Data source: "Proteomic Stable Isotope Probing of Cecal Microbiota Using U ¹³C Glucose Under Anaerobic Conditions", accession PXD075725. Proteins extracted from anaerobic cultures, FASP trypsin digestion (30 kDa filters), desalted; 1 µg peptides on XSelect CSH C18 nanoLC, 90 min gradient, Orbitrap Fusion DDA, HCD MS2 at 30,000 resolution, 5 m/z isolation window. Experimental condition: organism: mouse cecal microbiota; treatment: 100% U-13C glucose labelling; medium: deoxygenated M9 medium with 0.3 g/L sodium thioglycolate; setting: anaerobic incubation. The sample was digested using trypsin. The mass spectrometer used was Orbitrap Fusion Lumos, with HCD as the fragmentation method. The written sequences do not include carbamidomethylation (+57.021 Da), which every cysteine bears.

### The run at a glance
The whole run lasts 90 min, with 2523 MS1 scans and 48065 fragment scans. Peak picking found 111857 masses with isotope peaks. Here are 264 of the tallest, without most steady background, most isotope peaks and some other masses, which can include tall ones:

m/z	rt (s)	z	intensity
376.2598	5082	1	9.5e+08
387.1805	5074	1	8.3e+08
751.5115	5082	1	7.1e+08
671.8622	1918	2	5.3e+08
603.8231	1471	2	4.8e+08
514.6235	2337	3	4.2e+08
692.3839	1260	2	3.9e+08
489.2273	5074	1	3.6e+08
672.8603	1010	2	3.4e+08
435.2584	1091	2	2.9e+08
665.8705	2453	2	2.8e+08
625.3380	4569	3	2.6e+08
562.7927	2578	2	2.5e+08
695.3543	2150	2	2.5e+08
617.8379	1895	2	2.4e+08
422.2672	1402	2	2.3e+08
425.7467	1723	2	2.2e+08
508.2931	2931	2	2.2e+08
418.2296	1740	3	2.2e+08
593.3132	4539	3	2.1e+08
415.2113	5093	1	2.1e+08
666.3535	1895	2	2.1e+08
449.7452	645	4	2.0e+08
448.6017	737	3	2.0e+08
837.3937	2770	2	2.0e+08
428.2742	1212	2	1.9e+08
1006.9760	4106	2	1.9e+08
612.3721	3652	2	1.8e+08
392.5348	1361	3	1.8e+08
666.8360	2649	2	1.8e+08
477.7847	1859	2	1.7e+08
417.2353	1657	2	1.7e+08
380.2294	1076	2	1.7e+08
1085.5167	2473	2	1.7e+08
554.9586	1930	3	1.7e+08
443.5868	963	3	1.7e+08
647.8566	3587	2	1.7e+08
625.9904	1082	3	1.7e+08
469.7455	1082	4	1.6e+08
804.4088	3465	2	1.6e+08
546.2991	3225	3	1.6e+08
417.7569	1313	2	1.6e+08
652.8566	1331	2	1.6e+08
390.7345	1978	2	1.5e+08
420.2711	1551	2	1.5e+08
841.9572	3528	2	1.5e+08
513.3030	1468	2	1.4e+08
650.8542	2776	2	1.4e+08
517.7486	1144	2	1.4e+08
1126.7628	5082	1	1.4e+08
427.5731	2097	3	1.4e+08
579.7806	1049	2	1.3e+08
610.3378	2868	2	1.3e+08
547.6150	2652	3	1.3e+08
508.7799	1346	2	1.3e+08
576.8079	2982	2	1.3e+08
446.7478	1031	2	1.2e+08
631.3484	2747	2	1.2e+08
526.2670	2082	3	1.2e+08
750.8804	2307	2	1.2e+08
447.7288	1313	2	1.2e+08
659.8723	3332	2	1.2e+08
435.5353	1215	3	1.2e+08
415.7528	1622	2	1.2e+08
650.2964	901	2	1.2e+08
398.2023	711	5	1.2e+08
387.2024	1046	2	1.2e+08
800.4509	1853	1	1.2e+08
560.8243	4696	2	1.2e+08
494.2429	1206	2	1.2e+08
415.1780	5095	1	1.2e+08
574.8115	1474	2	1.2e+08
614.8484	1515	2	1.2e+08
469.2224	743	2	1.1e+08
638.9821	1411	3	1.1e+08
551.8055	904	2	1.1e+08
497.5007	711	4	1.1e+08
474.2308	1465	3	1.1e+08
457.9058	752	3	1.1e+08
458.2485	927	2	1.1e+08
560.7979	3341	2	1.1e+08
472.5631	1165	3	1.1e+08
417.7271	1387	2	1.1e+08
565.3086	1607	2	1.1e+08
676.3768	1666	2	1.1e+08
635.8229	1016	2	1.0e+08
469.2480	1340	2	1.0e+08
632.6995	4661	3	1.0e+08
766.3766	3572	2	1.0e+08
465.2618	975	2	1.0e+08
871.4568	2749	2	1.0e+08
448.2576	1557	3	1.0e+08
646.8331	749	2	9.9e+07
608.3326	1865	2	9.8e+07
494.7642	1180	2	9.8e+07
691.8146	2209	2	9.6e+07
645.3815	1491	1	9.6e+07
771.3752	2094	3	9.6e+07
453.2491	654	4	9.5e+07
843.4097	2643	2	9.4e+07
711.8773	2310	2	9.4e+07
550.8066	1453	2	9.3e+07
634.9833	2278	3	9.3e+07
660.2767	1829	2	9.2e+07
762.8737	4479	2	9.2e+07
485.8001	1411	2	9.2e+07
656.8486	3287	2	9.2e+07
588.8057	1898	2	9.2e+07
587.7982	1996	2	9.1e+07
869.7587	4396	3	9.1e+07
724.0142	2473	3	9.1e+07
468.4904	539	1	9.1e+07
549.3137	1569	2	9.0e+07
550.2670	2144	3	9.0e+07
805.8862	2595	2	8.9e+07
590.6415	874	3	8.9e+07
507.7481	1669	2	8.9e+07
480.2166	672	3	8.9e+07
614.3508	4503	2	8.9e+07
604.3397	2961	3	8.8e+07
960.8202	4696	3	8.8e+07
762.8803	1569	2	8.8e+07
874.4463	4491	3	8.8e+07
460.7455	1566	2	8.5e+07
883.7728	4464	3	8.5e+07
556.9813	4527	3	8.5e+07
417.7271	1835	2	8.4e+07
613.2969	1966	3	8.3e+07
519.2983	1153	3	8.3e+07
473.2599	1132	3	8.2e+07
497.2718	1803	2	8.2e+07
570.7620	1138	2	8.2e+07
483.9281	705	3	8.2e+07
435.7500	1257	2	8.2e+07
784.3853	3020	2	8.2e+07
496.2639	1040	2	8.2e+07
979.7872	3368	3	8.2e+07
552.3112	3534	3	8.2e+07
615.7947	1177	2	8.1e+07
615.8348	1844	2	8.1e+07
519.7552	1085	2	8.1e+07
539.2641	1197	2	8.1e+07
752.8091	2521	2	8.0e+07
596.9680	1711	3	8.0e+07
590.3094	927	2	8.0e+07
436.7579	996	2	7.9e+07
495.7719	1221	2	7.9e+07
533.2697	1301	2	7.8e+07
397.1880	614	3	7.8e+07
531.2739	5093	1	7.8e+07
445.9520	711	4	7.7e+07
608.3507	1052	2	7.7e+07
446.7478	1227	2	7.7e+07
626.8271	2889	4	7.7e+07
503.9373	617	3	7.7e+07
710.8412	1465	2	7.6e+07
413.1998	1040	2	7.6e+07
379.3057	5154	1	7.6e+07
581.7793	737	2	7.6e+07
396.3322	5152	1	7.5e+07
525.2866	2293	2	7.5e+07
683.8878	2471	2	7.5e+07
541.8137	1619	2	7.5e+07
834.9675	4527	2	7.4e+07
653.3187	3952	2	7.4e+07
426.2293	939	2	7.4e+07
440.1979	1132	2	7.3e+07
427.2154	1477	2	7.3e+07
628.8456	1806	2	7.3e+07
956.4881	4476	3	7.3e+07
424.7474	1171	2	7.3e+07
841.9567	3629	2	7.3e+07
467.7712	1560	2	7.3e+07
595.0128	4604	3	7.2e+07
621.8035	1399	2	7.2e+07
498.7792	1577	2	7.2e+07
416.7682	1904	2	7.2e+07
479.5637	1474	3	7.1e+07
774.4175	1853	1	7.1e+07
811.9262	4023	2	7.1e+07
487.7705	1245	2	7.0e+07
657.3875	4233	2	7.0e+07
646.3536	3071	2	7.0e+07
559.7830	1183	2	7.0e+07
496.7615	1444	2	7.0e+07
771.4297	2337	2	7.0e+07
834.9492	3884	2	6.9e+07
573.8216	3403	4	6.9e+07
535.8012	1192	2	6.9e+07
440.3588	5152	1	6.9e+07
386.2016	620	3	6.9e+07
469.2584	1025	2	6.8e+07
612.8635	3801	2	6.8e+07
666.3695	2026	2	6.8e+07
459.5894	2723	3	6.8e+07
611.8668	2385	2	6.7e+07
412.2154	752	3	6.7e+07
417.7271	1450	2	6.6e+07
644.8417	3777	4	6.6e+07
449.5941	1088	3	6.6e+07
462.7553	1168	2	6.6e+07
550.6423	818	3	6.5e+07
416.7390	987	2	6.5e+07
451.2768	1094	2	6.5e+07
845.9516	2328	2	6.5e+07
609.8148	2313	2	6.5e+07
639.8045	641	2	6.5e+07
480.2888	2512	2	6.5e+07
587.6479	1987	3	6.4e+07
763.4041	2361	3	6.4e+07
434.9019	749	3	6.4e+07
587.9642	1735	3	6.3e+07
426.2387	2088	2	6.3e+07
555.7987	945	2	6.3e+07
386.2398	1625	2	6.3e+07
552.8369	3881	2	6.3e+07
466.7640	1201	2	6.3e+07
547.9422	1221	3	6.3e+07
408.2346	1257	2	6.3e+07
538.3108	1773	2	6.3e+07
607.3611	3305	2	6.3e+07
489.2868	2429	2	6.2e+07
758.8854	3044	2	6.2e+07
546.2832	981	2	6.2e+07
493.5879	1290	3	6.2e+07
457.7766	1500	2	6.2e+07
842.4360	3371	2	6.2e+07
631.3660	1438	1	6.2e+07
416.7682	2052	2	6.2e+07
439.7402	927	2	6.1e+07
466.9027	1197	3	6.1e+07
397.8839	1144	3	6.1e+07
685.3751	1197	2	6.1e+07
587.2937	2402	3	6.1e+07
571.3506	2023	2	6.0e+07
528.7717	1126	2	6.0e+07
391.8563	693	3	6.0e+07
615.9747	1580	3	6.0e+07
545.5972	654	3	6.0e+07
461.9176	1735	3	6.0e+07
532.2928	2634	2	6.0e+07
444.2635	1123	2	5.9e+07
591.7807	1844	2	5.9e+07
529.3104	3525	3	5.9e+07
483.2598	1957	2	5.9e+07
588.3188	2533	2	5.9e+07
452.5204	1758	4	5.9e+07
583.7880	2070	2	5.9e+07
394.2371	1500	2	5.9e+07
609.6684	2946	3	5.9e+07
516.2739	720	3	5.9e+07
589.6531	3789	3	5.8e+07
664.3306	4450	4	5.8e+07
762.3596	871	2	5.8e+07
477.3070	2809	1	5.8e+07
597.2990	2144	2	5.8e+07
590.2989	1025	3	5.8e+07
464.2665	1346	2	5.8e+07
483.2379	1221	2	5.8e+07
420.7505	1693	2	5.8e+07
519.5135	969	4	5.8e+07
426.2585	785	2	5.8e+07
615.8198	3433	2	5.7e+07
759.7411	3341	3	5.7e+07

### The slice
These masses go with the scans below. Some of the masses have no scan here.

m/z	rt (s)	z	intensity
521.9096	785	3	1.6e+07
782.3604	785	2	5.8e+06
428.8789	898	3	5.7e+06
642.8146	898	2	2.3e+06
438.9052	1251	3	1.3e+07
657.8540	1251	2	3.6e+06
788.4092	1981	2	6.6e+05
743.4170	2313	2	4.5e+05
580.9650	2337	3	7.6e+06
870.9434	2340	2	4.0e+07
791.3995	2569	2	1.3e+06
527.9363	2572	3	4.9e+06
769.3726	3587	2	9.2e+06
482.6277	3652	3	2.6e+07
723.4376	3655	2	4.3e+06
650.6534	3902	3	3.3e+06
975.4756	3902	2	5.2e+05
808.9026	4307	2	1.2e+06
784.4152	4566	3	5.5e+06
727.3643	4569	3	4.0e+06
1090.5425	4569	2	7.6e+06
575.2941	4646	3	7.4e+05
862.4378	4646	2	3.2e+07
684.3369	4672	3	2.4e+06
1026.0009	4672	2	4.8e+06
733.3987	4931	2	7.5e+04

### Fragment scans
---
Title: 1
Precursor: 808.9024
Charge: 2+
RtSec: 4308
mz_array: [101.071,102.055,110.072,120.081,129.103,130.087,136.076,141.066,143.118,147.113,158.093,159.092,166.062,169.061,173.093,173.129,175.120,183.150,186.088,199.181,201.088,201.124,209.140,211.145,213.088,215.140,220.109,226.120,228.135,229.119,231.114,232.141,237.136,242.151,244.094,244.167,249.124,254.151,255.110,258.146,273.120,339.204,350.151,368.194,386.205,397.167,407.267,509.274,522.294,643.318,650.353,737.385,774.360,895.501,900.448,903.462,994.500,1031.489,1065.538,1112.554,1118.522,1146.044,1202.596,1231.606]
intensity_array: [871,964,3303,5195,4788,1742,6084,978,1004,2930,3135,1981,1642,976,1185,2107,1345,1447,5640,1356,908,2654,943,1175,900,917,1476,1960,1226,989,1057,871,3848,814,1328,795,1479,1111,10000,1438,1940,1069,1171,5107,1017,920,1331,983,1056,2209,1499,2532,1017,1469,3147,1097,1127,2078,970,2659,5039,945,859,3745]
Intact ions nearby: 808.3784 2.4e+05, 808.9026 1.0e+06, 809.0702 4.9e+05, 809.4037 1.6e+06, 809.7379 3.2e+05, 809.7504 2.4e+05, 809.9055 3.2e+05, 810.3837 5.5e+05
What each peak is:
F immonium: 120.081
y1-H2O: 129.103
y1-NH3: 130.087
Y immonium: 136.076
y1: 147.113
a2: 158.093
b2-NH3: 169.061
internal SI-CO: 173.129
b2: 186.088
internal SI: 201.124
internal GAD: 244.094
b3-H2O: 255.110
b3: 273.120
b4-H2O: 368.194
b4: 386.205
y3: 407.267
y4: 522.294
y6: 650.353
y7: 737.385
y8: 900.448
y9: 1031.489
y10: 1118.522
y11: 1231.606
ID: NASILSMYSGADFIK, probability 99%

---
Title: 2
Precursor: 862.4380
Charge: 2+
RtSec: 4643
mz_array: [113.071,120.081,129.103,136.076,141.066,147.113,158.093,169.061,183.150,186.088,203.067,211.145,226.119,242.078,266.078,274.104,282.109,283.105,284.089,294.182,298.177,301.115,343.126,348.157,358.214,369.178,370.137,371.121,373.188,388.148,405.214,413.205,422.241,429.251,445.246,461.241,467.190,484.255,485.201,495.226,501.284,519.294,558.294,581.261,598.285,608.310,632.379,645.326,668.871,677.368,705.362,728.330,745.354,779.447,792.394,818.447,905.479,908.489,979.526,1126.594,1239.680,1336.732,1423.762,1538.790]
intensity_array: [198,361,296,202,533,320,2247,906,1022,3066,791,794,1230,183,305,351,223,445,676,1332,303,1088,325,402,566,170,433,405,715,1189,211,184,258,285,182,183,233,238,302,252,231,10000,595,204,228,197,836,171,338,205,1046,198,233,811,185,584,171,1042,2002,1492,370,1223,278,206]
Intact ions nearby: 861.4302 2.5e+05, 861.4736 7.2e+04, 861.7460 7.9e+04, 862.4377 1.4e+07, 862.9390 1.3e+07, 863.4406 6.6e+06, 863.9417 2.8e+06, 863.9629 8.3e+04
What each peak is:
F immonium: 120.081
y1-H2O: 129.103
y1: 147.113
a2: 158.093
b2-NH3: 169.061
internal PL-CO: 183.150
b2: 186.088
internal DS: 203.067
internal PL: 211.145
internal PQ: 226.119
internal ADS: 274.104
b3-H2O: 283.105
b3-NH3: 284.089
y2: 294.182
internal SPL: 298.177
b3: 301.115
internal FAE: 348.157
internal PLF: 358.214
b4-H2O: 370.137
b4-NH3: 371.121
internal PQF: 373.188
b4: 388.148
y3-NH3: 405.214
internal DSPL: 413.205
y3: 422.241
internal PLFA: 429.251
internal SPLF: 445.246
internal LFAE: 461.241
b5-H2O: 467.190
b5: 485.201
internal FAEF: 495.226
y4-H2O: 501.284
y4: 519.294
internal PLFAE: 558.294
b6-NH3: 581.261
b6: 598.285
y5: 632.379
y11^2: 668.871
internal PLFAEF: 705.362
b7-NH3: 728.330
b7: 745.354
y6: 779.447
y7: 908.489
y8: 979.526
y9: 1126.594
y10: 1239.680
y11: 1336.732
y12: 1423.762
y13: 1538.790
ID: NADSPLFAEFIPQFK, probability 99%

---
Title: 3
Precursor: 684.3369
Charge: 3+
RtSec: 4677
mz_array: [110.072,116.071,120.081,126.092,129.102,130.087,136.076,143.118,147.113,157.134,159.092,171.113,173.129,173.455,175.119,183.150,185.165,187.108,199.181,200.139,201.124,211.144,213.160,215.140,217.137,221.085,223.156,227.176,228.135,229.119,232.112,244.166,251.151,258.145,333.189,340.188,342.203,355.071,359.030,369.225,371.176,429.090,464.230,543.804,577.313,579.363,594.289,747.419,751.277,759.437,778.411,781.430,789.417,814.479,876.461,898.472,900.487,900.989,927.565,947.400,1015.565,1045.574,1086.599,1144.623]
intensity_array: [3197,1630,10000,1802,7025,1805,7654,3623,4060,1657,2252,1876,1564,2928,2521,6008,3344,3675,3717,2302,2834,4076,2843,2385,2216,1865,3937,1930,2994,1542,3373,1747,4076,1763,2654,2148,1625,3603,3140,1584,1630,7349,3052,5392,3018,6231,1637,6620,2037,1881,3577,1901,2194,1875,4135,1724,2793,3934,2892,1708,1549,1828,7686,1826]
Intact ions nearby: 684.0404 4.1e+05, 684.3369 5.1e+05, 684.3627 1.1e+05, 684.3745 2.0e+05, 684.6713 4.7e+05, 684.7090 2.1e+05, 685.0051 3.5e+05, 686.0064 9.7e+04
What each peak is:
y1: 175.119
a2: 232.112
y3: 333.189
internal PLE: 340.188
y4: 464.230
y10^2: 543.804
y5: 577.313
y7: 747.419
b7: 751.277
y8: 876.461
b9-H2O: 947.400
y10: 1086.599
ID: CVDTSMGLTPLEGLIMGTR, probability 90%

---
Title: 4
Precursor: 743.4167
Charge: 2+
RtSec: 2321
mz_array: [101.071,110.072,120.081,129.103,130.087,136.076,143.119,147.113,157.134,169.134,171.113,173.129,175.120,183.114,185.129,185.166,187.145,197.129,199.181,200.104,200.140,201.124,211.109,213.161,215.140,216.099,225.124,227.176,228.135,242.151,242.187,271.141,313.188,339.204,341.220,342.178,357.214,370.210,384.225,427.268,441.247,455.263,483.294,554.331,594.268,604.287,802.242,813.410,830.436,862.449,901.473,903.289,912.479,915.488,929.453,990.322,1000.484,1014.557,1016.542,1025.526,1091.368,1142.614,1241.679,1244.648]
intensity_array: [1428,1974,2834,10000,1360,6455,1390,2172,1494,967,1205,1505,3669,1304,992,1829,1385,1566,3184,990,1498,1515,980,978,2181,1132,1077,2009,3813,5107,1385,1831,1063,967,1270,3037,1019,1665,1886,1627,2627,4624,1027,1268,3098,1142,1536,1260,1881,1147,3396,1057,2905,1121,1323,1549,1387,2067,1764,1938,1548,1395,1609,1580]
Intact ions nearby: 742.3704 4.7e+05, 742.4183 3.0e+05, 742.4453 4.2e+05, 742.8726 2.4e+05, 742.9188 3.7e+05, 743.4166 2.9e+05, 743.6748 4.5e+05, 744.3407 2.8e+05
What each peak is:
a1: 101.071
y1-H2O: 129.103
y1-NH3: 130.087
y1: 147.113
b2: 200.104
y3: 341.220
b4: 370.210
y4: 455.263
b5: 483.294
b9: 915.488
b11: 1142.614
ID: QAVALMMAVLNPPK isolated at M+3, probability 55%

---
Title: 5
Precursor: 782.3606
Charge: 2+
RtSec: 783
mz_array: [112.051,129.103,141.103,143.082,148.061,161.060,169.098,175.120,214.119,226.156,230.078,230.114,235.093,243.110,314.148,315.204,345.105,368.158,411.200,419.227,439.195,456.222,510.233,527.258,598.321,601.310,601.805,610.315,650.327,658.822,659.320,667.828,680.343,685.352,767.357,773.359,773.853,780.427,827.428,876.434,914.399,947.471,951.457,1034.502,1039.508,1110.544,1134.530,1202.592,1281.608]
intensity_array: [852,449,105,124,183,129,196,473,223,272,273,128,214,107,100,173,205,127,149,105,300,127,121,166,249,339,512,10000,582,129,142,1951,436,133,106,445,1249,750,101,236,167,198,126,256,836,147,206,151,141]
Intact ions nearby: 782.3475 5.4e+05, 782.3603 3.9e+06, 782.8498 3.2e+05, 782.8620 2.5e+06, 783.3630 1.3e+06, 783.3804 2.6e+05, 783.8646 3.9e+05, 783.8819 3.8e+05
What each peak is:
internal PA-CO: 141.103
internal PA: 169.098
y1: 175.120
b2: 230.078
internal ASA: 230.114
b3: 345.105
y12-H2O^2: 601.310
y12-NH3^2: 601.805
y12^2: 610.315
y6: 650.327
y13-H2O^2: 658.822
y13-NH3^2: 659.320
y13^2: 667.828
precursor-H2O^2: 773.359
precursor-NH3^2: 773.853
y8-NH3: 876.434
b9: 914.399
y9-NH3: 947.471
y10-NH3: 1034.502
y12-NH3: 1202.592
ID: NDDPASASRPFSGSR, probability 90%

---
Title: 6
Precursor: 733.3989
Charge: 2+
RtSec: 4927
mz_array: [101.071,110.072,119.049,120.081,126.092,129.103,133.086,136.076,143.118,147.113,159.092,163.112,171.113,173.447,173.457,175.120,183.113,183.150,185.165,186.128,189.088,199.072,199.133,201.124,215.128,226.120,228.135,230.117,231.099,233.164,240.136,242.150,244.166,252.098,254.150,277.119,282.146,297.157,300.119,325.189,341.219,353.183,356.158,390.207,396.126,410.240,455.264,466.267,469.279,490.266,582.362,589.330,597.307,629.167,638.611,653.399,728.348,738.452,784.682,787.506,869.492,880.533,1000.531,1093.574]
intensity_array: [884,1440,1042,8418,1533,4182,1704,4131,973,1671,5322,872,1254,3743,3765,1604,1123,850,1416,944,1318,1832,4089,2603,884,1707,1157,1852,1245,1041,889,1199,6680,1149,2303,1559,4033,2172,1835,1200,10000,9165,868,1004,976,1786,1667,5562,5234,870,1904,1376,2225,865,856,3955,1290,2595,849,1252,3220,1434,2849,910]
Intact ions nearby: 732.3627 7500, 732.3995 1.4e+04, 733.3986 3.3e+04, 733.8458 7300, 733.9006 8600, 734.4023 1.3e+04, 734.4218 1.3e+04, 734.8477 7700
What each peak is:
Q immonium: 101.071
y1-H2O: 129.103
y1: 147.113
internal AVA: 242.150
y2: 244.166
a3: 254.150
b3: 282.146
a4: 325.189
y3: 341.219
b4: 353.183
y4: 455.264
b5: 466.267
b6: 597.307
b7: 728.348
y7: 738.452
y8: 869.492
y9: 1000.531
ID: (-17.03)-QAVALMMAVLNPPK, probability 99%

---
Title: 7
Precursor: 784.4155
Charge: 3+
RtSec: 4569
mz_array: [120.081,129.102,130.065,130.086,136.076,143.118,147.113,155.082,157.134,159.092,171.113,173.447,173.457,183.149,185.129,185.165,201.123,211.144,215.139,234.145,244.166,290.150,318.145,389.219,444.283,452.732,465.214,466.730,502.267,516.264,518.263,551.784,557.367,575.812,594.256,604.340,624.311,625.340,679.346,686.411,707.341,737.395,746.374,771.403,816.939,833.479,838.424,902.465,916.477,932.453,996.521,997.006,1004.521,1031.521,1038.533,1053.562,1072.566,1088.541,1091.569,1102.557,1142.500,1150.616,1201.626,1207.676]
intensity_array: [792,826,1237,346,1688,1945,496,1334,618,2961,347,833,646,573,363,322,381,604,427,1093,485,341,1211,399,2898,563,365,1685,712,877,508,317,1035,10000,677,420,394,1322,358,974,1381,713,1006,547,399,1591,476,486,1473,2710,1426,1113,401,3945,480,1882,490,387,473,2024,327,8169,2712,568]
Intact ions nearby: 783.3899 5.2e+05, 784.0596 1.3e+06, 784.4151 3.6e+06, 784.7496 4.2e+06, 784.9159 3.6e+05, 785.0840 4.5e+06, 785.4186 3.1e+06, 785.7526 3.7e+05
What each peak is:
F immonium: 120.081
y1-H2O: 129.102
y1-NH3: 130.086
Y immonium: 136.076
a2: 143.118
y1: 147.113
internal PG: 155.082
W immonium: 159.092
b2: 171.113
internal IP-CO: 183.149
internal IS: 201.123
internal IP: 211.144
y2: 234.145
internal PGY: 318.145
internal PYK: 389.219
y4: 444.283
internal PGYF: 465.214
internal PYKE: 518.263
b9^2: 551.784
y5: 557.367
y10^2: 575.812
internal PGYFE: 594.256
y11^2: 625.340
y6: 686.411
internal PGYFEL: 707.341
internal PYKEDL: 746.374
y7: 833.479
b8: 916.477
y9: 1053.562
b9: 1102.557
y10: 1150.616
b10: 1201.626
ID: GIPYKEDLWVPGYFELPISK, probability 99%

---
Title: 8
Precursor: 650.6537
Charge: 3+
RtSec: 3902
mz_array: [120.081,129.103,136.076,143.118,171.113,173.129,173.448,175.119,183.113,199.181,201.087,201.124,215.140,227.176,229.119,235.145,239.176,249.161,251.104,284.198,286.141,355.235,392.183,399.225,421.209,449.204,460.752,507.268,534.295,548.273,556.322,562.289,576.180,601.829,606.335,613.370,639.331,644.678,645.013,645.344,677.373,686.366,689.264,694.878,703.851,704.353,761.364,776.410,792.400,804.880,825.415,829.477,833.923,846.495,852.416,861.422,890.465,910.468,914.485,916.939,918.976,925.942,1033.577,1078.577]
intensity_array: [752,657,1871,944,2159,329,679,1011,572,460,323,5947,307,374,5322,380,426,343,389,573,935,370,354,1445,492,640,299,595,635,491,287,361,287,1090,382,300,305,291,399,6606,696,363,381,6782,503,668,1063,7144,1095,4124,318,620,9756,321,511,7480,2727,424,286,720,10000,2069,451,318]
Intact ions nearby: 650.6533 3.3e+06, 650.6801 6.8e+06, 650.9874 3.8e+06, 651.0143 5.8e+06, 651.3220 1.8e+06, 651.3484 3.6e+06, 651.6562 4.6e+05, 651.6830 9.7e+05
What each peak is:
F immonium: 120.081
y1: 175.119
a2: 201.124
b2: 229.119
internal DAV: 286.141
y8^2: 460.752
y4: 507.268
y5: 606.335
y11^2: 639.331
y6: 677.373
y12^2: 703.851
y12^2 13C: 704.353
y13^2: 761.364
y7: 792.400
y14^2: 804.880
y15-H2O^2: 852.416
y15^2: 861.422
y16-H2O^2: 916.939
y16^2: 925.942
y9: 1033.577
ID: VELSDEDEIKDAVNAFR, probability 99%

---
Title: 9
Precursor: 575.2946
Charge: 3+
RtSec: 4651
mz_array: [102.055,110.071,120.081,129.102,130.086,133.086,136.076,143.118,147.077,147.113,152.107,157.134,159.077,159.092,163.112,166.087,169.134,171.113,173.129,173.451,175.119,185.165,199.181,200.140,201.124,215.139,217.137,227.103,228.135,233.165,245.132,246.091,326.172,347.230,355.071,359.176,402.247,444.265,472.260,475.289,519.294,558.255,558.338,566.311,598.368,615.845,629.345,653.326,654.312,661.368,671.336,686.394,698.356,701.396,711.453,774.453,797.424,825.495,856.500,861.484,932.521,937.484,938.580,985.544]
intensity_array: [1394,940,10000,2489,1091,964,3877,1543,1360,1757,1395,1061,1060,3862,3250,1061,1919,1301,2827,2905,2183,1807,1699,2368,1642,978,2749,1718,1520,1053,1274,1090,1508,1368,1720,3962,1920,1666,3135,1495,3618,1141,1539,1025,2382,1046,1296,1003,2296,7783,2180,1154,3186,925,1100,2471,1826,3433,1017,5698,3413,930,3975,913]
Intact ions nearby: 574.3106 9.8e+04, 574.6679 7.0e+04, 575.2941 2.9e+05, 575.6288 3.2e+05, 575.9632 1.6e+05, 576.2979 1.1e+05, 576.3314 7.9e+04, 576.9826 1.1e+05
What each peak is:
E immonium: 102.055
F immonium: 120.081
y1-H2O: 129.102
y1-NH3: 130.086
y1: 147.113
y4: 519.294
ID: NADSPLFAEFIPQFK, probability 60%

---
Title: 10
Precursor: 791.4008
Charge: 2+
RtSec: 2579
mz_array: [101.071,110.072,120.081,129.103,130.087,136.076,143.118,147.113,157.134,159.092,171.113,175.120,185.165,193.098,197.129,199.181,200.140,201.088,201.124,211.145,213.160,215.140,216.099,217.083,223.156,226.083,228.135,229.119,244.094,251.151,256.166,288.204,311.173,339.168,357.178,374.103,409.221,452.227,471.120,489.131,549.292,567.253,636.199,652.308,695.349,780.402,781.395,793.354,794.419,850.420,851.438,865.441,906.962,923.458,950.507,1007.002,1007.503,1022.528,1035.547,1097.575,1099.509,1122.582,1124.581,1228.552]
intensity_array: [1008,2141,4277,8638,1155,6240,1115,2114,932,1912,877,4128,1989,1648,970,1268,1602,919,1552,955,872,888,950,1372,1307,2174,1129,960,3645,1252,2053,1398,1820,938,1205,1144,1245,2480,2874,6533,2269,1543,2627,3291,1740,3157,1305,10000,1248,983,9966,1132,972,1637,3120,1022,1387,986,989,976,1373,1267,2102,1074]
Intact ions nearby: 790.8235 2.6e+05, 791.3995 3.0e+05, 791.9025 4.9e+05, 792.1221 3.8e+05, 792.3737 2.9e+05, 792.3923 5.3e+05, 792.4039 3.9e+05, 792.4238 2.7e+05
What each peak is:
F immonium: 120.081
y1: 175.120
b2: 200.140
y7: 865.441
y9: 1035.547
y10: 1122.582
ID: KAMESGITEVVFDR, probability 90%
Likely co-fragmented peptide: ENIAELGYKDDVVEVKDGYGR, charge 3, m/z 790.39; its peaks: b2 244.094, b3 357.178, y4 452.227, y5 567.253, y6 695.349, y7 794.419, y8 923.458, y9 1022.528

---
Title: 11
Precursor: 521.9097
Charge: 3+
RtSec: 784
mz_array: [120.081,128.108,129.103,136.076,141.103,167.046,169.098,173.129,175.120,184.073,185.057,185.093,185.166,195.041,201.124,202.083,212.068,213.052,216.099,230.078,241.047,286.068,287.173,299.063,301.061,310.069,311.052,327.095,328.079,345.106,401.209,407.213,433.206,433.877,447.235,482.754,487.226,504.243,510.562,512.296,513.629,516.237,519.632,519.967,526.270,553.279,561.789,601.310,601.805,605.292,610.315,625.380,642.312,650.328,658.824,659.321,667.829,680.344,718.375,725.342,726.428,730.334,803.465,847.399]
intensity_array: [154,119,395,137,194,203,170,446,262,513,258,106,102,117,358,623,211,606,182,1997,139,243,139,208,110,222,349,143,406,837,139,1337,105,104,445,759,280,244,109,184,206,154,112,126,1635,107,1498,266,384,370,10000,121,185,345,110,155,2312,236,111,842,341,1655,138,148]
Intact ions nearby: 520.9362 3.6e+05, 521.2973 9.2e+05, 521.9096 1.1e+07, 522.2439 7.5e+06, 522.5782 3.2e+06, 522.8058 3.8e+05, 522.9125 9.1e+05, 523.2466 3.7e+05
Same neutral mass as scan 5, in a different charge state and at about the same time. The peaks in common include scan 5's b2, b3, y1, y6, y12^2 and y13^2.
What each peak is:
F immonium: 120.081
internal PA-CO: 141.103
internal PA: 169.098
y1: 175.120
a2: 202.083
b2-H2O: 212.068
b2-NH3: 213.052
b2: 230.078
b3-H2O: 327.095
b3-NH3: 328.079
b3: 345.106
y12^3: 407.213
y8^2: 447.235
y9^2: 482.754
precursor-NH3^3: 516.237
y10^2: 526.270
y5: 553.279
y11^2: 561.789
y12-H2O^2: 601.310
y12-NH3^2: 601.805
y12^2: 610.315
y6: 650.328
y13-H2O^2: 658.824
y13-NH3^2: 659.321
y13^2: 667.829
y14^2: 725.342
ID: NDDPASASRPFSGSR, probability 99%
Likely co-fragmented peptide: VTPKGETELTAEER, charge 3, m/z 520.60; its peaks: b2 201.124, y3 433.206, y4 504.243, y5 605.292, y6 718.375

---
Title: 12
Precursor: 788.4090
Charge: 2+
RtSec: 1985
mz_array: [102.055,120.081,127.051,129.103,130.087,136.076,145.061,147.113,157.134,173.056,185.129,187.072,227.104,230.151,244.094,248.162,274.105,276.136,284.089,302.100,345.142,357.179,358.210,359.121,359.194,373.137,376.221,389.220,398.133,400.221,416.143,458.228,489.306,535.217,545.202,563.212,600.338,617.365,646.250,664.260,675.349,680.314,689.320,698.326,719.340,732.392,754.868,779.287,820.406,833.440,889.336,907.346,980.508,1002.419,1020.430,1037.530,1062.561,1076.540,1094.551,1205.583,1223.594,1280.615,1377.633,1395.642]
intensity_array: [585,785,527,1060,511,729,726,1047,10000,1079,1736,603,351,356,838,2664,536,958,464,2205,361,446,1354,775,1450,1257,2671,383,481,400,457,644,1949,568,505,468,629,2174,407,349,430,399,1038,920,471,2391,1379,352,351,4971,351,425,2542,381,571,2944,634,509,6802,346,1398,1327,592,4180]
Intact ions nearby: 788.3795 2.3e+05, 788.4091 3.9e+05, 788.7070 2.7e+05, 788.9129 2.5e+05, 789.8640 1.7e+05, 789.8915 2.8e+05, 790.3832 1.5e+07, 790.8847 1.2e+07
What each peak is: none made
ID: unassigned

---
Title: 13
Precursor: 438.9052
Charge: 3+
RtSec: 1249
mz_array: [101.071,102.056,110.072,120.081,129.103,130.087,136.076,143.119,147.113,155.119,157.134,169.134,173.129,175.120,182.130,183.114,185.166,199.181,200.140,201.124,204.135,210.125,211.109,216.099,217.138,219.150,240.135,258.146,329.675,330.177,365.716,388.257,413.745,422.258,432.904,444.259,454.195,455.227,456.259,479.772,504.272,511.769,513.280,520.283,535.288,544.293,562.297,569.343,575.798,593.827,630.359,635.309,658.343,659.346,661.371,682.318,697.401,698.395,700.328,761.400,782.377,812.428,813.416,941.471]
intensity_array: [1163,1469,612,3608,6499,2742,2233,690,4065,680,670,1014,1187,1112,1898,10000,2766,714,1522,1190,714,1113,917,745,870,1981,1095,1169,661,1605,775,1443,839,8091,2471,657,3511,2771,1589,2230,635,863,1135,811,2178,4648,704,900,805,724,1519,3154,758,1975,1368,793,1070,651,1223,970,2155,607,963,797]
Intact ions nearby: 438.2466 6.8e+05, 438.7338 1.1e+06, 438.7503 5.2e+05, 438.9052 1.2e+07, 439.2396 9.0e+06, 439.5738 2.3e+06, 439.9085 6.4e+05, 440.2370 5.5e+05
What each peak is:
a1: 101.071
E immonium: 102.056
y1-H2O: 129.103
y1-NH3: 130.087
y1: 147.113
a2: 200.140
b2-H2O: 210.125
b2-NH3: 211.109
y2-NH3: 258.146
y6^2: 365.716
y3: 388.257
y7-NH3^2: 413.745
y7^2: 422.258
precursor-H2O^3: 432.904
b4-H2O: 454.195
b8-H2O^2: 455.227
internal DLRA: 456.259
y8^2: 479.772
b9-H2O^2: 511.769
y9-H2O^2: 535.288
y9^2: 544.293
b10-H2O^2: 575.798
y10^2: 593.827
b7: 812.428
ID: QVEDLRADLQK, probability 99%

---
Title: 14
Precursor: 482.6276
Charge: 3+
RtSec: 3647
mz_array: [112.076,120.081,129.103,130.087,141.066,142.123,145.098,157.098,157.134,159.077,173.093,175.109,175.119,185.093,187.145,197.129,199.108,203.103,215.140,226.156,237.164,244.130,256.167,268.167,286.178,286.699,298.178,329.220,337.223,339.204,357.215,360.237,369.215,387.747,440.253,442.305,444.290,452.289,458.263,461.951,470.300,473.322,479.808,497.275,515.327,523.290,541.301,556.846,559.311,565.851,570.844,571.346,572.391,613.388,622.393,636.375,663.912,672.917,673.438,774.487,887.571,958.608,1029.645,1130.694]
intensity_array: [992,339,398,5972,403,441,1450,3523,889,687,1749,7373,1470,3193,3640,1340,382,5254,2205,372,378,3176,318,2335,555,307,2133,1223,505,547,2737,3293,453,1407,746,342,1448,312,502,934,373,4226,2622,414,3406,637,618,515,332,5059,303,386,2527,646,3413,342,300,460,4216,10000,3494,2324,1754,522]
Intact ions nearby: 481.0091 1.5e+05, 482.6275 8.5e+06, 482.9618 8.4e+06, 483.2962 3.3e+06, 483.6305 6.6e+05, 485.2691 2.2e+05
What each peak is:
internal TA-CO: 145.098
internal TA: 173.093
a2: 175.109
y1: 175.119
b2-H2O: 185.093
internal TL-CO: 187.145
internal TL-H2O: 197.129
b2: 203.103
internal TL: 215.140
y4^2: 237.164
internal TAA: 244.130
internal AAI: 256.167
internal LTA-H2O: 268.167
internal LTA: 286.178
y5^2: 286.699
b3-H2O: 298.178
y6^2: 337.223
internal LTAA: 357.215
y3: 360.237
y7^2: 387.747
y8^2: 444.290
y4: 473.322
y9^2: 479.808
y10^2: 515.327
b6-H2O: 541.301
y11-H2O^2: 556.846
b6: 559.311
y11^2: 565.851
y5: 572.391
y12-H2O^2: 613.388
y12^2: 622.393
y13-H2O^2: 663.912
y13^2: 672.917
y6: 673.438
y7: 774.487
y8: 887.571
y9: 958.608
y10: 1029.645
y11: 1130.694
ID: TTLTAAITTVLGKR, probability 99%

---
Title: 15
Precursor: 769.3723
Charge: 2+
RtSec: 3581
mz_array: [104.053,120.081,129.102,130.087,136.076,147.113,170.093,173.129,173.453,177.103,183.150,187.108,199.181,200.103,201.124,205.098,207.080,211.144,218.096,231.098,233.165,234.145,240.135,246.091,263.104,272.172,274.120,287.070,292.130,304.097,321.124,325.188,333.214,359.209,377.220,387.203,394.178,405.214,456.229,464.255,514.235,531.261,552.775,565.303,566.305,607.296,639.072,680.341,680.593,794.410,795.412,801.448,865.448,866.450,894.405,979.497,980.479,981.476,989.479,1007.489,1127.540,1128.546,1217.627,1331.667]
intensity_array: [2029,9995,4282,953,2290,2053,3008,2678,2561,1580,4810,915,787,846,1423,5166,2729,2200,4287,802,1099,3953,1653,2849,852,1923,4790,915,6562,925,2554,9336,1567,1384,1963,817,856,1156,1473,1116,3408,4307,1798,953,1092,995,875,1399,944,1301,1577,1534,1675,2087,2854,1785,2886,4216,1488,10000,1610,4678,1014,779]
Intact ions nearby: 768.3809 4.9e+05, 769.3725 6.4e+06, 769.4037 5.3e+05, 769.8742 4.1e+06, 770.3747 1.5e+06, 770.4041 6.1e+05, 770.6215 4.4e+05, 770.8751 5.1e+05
What each peak is:
M immonium: 104.053
F immonium: 120.081
y2: 207.080
y3-NH3: 304.097
y3: 321.124
internal PIN: 325.188
internal PINM: 456.229
y5-NH3: 514.235
y5: 531.261
b10^2: 552.775
b5: 607.296
b8: 894.405
a9: 979.497
b9-H2O: 989.479
b9: 1007.489
b11: 1217.627
b12: 1331.667
ID: KMFEATEGLPINMG, probability 90%

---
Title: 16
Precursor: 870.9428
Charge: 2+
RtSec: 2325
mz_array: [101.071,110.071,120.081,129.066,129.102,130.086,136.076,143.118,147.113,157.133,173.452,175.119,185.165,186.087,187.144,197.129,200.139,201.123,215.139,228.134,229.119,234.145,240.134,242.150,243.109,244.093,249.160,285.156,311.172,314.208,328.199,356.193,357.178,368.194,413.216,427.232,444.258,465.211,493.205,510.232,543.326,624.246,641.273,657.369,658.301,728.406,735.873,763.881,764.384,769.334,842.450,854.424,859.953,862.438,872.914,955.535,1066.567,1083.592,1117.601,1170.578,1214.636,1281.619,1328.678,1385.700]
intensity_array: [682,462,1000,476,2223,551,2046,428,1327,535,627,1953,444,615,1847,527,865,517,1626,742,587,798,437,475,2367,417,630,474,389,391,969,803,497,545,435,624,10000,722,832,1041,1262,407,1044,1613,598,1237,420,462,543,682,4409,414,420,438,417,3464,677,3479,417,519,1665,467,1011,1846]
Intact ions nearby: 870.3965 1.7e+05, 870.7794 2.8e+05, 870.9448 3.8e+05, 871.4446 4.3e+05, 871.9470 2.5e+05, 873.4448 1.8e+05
What each peak is:
Q immonium: 101.071
y1-H2O: 129.102
y1-NH3: 130.086
Y immonium: 136.076
y1: 147.113
a2: 187.144
b2-H2O: 197.129
b2: 215.139
y2: 234.145
b3: 314.208
y13^2: 763.881
y13^2 13C: 764.384
precursor-NH3^2: 862.438
y10: 1170.578
y11-NH3: 1281.619
ID: TLVEQSSWGKDYLSK, probability 90%

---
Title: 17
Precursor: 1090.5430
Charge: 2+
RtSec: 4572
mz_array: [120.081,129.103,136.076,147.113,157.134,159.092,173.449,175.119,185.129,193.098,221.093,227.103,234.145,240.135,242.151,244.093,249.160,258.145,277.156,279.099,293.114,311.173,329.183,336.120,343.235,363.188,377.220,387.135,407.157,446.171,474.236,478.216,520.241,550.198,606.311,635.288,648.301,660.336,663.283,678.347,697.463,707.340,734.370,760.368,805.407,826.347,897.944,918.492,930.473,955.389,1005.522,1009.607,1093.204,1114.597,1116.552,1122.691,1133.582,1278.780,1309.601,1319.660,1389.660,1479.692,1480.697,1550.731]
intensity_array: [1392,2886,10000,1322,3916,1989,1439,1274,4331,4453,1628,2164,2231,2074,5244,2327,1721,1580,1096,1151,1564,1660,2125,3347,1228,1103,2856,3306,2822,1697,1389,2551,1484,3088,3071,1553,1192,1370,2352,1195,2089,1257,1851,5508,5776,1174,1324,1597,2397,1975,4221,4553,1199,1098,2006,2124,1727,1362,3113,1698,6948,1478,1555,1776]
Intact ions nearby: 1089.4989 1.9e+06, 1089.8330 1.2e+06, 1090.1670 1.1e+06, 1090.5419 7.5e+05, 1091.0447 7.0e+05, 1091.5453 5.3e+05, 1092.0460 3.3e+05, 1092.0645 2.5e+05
What each peak is:
y1-H2O: 129.103
Y immonium: 136.076
y1: 147.113
y2: 234.145
b3-H2O: 240.135
b3: 258.145
y6: 707.340
y12: 1389.660
ID: ISGIASYVPEDILDNDMLSK, probability 90%

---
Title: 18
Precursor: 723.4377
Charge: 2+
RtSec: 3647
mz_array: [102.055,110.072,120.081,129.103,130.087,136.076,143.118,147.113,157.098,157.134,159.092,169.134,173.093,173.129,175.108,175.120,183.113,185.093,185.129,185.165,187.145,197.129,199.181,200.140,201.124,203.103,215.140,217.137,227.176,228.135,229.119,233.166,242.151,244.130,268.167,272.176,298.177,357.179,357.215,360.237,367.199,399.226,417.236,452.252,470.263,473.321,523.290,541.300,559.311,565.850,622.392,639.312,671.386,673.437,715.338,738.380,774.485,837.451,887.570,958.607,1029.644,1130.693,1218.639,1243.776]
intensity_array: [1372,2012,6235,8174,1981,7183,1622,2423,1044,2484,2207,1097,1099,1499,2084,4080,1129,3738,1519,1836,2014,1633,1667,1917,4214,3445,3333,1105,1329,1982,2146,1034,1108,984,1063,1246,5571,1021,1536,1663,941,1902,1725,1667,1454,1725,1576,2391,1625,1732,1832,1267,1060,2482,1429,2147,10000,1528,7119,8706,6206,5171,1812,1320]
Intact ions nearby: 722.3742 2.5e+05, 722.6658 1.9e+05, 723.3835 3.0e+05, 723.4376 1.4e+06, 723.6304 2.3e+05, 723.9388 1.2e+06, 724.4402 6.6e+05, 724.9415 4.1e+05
The same neutral mass as scan 14, at another charge and at about the same time. The peaks in common include scan 14's y6, y7, y8, y9, y10, y11, y11^2 and y12^2.
What each peak is:
internal AI-CO: 157.134
internal TA: 173.093
internal TV-CO: 173.129
a2: 175.108
y1: 175.120
internal TV-H2O: 183.113
b2-H2O: 185.093
internal AI: 185.129
internal TL-CO: 187.145
internal TL-H2O: 197.129
internal TV: 201.124
b2: 203.103
internal TL: 215.140
internal TAA: 244.130
b3-H2O: 298.177
internal LTAA: 357.215
y3: 360.237
b4-H2O: 399.226
b4: 417.236
b5-H2O: 470.263
y4: 473.321
b6-H2O: 541.300
b6: 559.311
y11^2: 565.850
y12^2: 622.392
y6: 673.437
y7: 774.485
y8: 887.570
y9: 958.607
y10: 1029.644
y11: 1130.693
y12: 1243.776
ID: TTLTAAITTVLGKR, probability 99%

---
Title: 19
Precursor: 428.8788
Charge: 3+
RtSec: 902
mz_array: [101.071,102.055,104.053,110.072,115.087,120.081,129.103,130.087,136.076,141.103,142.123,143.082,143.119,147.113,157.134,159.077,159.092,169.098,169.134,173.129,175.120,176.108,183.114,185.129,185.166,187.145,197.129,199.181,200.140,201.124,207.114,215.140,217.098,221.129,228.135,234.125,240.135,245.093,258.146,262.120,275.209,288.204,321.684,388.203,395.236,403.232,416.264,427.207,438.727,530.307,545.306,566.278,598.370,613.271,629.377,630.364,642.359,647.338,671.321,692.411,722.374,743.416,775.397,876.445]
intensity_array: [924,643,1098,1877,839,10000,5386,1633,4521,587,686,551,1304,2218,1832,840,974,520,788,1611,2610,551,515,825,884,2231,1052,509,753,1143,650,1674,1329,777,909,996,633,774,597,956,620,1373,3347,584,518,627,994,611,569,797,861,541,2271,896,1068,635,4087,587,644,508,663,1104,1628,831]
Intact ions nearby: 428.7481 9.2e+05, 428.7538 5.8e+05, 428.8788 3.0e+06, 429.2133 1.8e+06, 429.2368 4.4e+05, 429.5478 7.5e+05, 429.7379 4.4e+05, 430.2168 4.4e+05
What each peak is:
Q immonium: 101.071
E immonium: 102.055
F immonium: 120.081
y1-H2O: 129.103
y1-NH3: 130.087
y1: 147.113
a2: 234.125
b2-NH3: 245.093
y4-NH3^2: 258.146
b2: 262.120
y2: 275.209
y7^2: 388.203
y8^2: 438.727
y5: 647.338
y7: 775.397
y8: 876.445
ID: FNFTGADQEKK, probability 99%

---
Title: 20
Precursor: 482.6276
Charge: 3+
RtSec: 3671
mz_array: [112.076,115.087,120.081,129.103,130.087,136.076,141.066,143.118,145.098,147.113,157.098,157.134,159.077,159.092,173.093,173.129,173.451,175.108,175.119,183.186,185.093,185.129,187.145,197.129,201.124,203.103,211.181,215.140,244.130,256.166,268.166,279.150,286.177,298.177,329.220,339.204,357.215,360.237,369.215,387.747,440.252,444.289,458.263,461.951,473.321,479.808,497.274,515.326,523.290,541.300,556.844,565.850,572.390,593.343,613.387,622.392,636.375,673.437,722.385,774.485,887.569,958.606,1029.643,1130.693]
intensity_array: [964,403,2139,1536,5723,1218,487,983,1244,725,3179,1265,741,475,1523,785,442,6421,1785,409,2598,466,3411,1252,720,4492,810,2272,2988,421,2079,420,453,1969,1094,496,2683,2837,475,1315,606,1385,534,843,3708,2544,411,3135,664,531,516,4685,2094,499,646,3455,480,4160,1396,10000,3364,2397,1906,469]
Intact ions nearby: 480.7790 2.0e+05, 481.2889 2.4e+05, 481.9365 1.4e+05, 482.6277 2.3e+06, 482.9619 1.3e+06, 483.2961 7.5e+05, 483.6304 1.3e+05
The same precursor as scan 14 and at about the same time. The peaks in common include scan 14's y8^2, y9, y9^2, y10, y10^2, y11, y11^2 and y12^2.
What each peak is:
internal TA-CO: 145.098
internal AI-CO: 157.134
internal TA: 173.093
internal TV-CO: 173.129
a2: 175.108
y1: 175.119
b2-H2O: 185.093
internal AI: 185.129
internal TL-CO: 187.145
internal TL-H2O: 197.129
internal TV: 201.124
b2: 203.103
internal TL: 215.140
internal TAA: 244.130
internal AAI: 256.166
internal LTA-H2O: 268.166
internal LTA: 286.177
b3-H2O: 298.177
internal LTAA: 357.215
y3: 360.237
y7^2: 387.747
y8^2: 444.289
y4: 473.321
y9^2: 479.808
y10^2: 515.326
b6-H2O: 541.300
y11-H2O^2: 556.844
y11^2: 565.850
y5: 572.390
y12-H2O^2: 613.387
y12^2: 622.392
y6: 673.437
y7: 774.485
y8: 887.569
y9: 958.606
y10: 1029.643
y11: 1130.693
ID: TTLTAAITTVLGKR, probability 99%

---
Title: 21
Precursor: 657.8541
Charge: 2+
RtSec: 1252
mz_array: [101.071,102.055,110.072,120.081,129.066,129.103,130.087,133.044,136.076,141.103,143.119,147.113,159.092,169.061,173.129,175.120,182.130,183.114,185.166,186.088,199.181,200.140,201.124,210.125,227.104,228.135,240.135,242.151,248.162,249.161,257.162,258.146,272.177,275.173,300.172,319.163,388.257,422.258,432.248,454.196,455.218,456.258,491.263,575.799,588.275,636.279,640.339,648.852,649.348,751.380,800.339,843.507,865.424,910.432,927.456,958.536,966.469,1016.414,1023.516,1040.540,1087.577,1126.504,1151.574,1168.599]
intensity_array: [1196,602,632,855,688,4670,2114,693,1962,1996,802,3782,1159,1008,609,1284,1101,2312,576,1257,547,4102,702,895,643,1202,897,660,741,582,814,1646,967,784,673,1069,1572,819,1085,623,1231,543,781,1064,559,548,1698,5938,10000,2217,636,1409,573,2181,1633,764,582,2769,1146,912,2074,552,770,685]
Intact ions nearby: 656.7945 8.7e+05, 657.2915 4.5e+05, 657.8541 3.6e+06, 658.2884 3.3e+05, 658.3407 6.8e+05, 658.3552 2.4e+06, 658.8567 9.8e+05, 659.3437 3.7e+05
Same neutral mass as scan 13, at another charge and at about the same time. The peaks in common include scan 13's y1, y3 and y7^2.
What each peak is:
a1: 101.071
E immonium: 102.055
y1-H2O: 129.103
y1-NH3: 130.087
y1: 147.113
a2: 200.140
b2-H2O: 210.125
b2: 228.135
internal LQ: 242.151
y2-H2O: 257.162
y2-NH3: 258.146
y2: 275.173
y3: 388.257
y7^2: 422.258
b4-H2O: 454.196
internal DLRA: 456.258
b10-H2O^2: 575.799
precursor-H2O^2: 648.852
precursor-NH3^2: 649.348
y7: 843.507
b8-NH3: 910.432
b8: 927.456
y8: 958.536
b9-NH3: 1023.516
b9: 1040.540
y9: 1087.577
b10-NH3: 1151.574
b10: 1168.599
ID: QVEDLRADLQK, probability 99%
Likely co-fragmented peptide: GQCTNPYGWTK, charge 2, m/z 656.29; its peaks: b2 186.088, y2 248.162, y4 491.263, y6 751.380, y7 865.424, y8 966.469, y9 1126.504

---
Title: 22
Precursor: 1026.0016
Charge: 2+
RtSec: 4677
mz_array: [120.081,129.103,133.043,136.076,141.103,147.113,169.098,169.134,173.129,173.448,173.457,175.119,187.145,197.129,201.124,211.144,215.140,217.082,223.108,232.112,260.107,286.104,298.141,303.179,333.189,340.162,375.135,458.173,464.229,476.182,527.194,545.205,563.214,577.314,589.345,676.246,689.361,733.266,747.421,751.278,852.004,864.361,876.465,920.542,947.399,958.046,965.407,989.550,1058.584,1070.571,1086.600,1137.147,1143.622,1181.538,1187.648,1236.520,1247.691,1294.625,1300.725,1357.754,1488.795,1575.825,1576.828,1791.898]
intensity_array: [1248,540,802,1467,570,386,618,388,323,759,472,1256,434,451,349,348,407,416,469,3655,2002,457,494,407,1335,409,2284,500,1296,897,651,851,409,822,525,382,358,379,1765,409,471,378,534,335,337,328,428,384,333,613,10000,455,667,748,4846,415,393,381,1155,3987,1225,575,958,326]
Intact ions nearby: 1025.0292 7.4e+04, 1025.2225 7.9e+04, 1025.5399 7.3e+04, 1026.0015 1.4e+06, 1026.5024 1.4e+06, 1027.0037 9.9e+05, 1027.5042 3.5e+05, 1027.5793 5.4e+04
Same neutral mass as scan 3, in a different charge state and at about the same time. Shared peaks include that scan's b7, y1, y3, y4, y5, y7, y8 and y10.
What each peak is:
a1: 133.043
y1: 175.119
internal LT-CO: 187.145
internal LT-H2O: 197.129
internal PL: 211.144
internal LT: 215.140
internal DT: 217.082
a2: 232.112
b2: 260.107
y3: 333.189
b3: 375.135
b4-H2O: 458.173
y4: 464.229
b4: 476.182
b5-H2O: 545.205
b5: 563.214
y5: 577.314
b6-H2O: 676.246
b7-H2O: 733.266
y7: 747.421
b7: 751.278
b8: 864.361
y8: 876.465
b9-H2O: 947.399
b9: 965.407
y9: 989.550
y10: 1086.600
y11: 1187.648
y12: 1300.725
y13: 1357.754
y14: 1488.795
y15: 1575.825
y15 13C: 1576.828
y17: 1791.898
ID: CVDTSMGLTPLEGLIMGTR, probability 99%

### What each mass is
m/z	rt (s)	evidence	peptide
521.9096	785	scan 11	NDDPASASRPFSGSR
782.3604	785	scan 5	NDDPASASRPFSGSR
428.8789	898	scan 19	FNFTGADQEKK
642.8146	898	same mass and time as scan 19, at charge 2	FNFTGADQEKK
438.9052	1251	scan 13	QVEDLRADLQK
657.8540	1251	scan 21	QVEDLRADLQK
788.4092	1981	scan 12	unlabelled
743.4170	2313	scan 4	QAVALMMAVLNPPK isolated at M+3 (uncertain)
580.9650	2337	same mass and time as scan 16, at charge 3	TLVEQSSWGKDYLSK
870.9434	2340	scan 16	TLVEQSSWGKDYLSK
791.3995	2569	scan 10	KAMESGITEVVFDR
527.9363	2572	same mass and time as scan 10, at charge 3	KAMESGITEVVFDR
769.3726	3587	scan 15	KMFEATEGLPINMG
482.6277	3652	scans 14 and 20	TTLTAAITTVLGKR
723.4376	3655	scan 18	TTLTAAITTVLGKR
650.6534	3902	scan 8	VELSDEDEIKDAVNAFR
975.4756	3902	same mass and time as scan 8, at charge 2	VELSDEDEIKDAVNAFR
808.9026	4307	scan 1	NASILSMYSGADFIK
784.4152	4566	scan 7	GIPYKEDLWVPGYFELPISK
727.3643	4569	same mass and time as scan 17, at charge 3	ISGIASYVPEDILDNDMLSK
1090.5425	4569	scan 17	ISGIASYVPEDILDNDMLSK
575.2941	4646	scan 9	NADSPLFAEFIPQFK (uncertain)
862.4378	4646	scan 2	NADSPLFAEFIPQFK
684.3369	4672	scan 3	CVDTSMGLTPLEGLIMGTR
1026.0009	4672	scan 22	CVDTSMGLTPLEGLIMGTR
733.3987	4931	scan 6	(-17.03)-QAVALMMAVLNPPK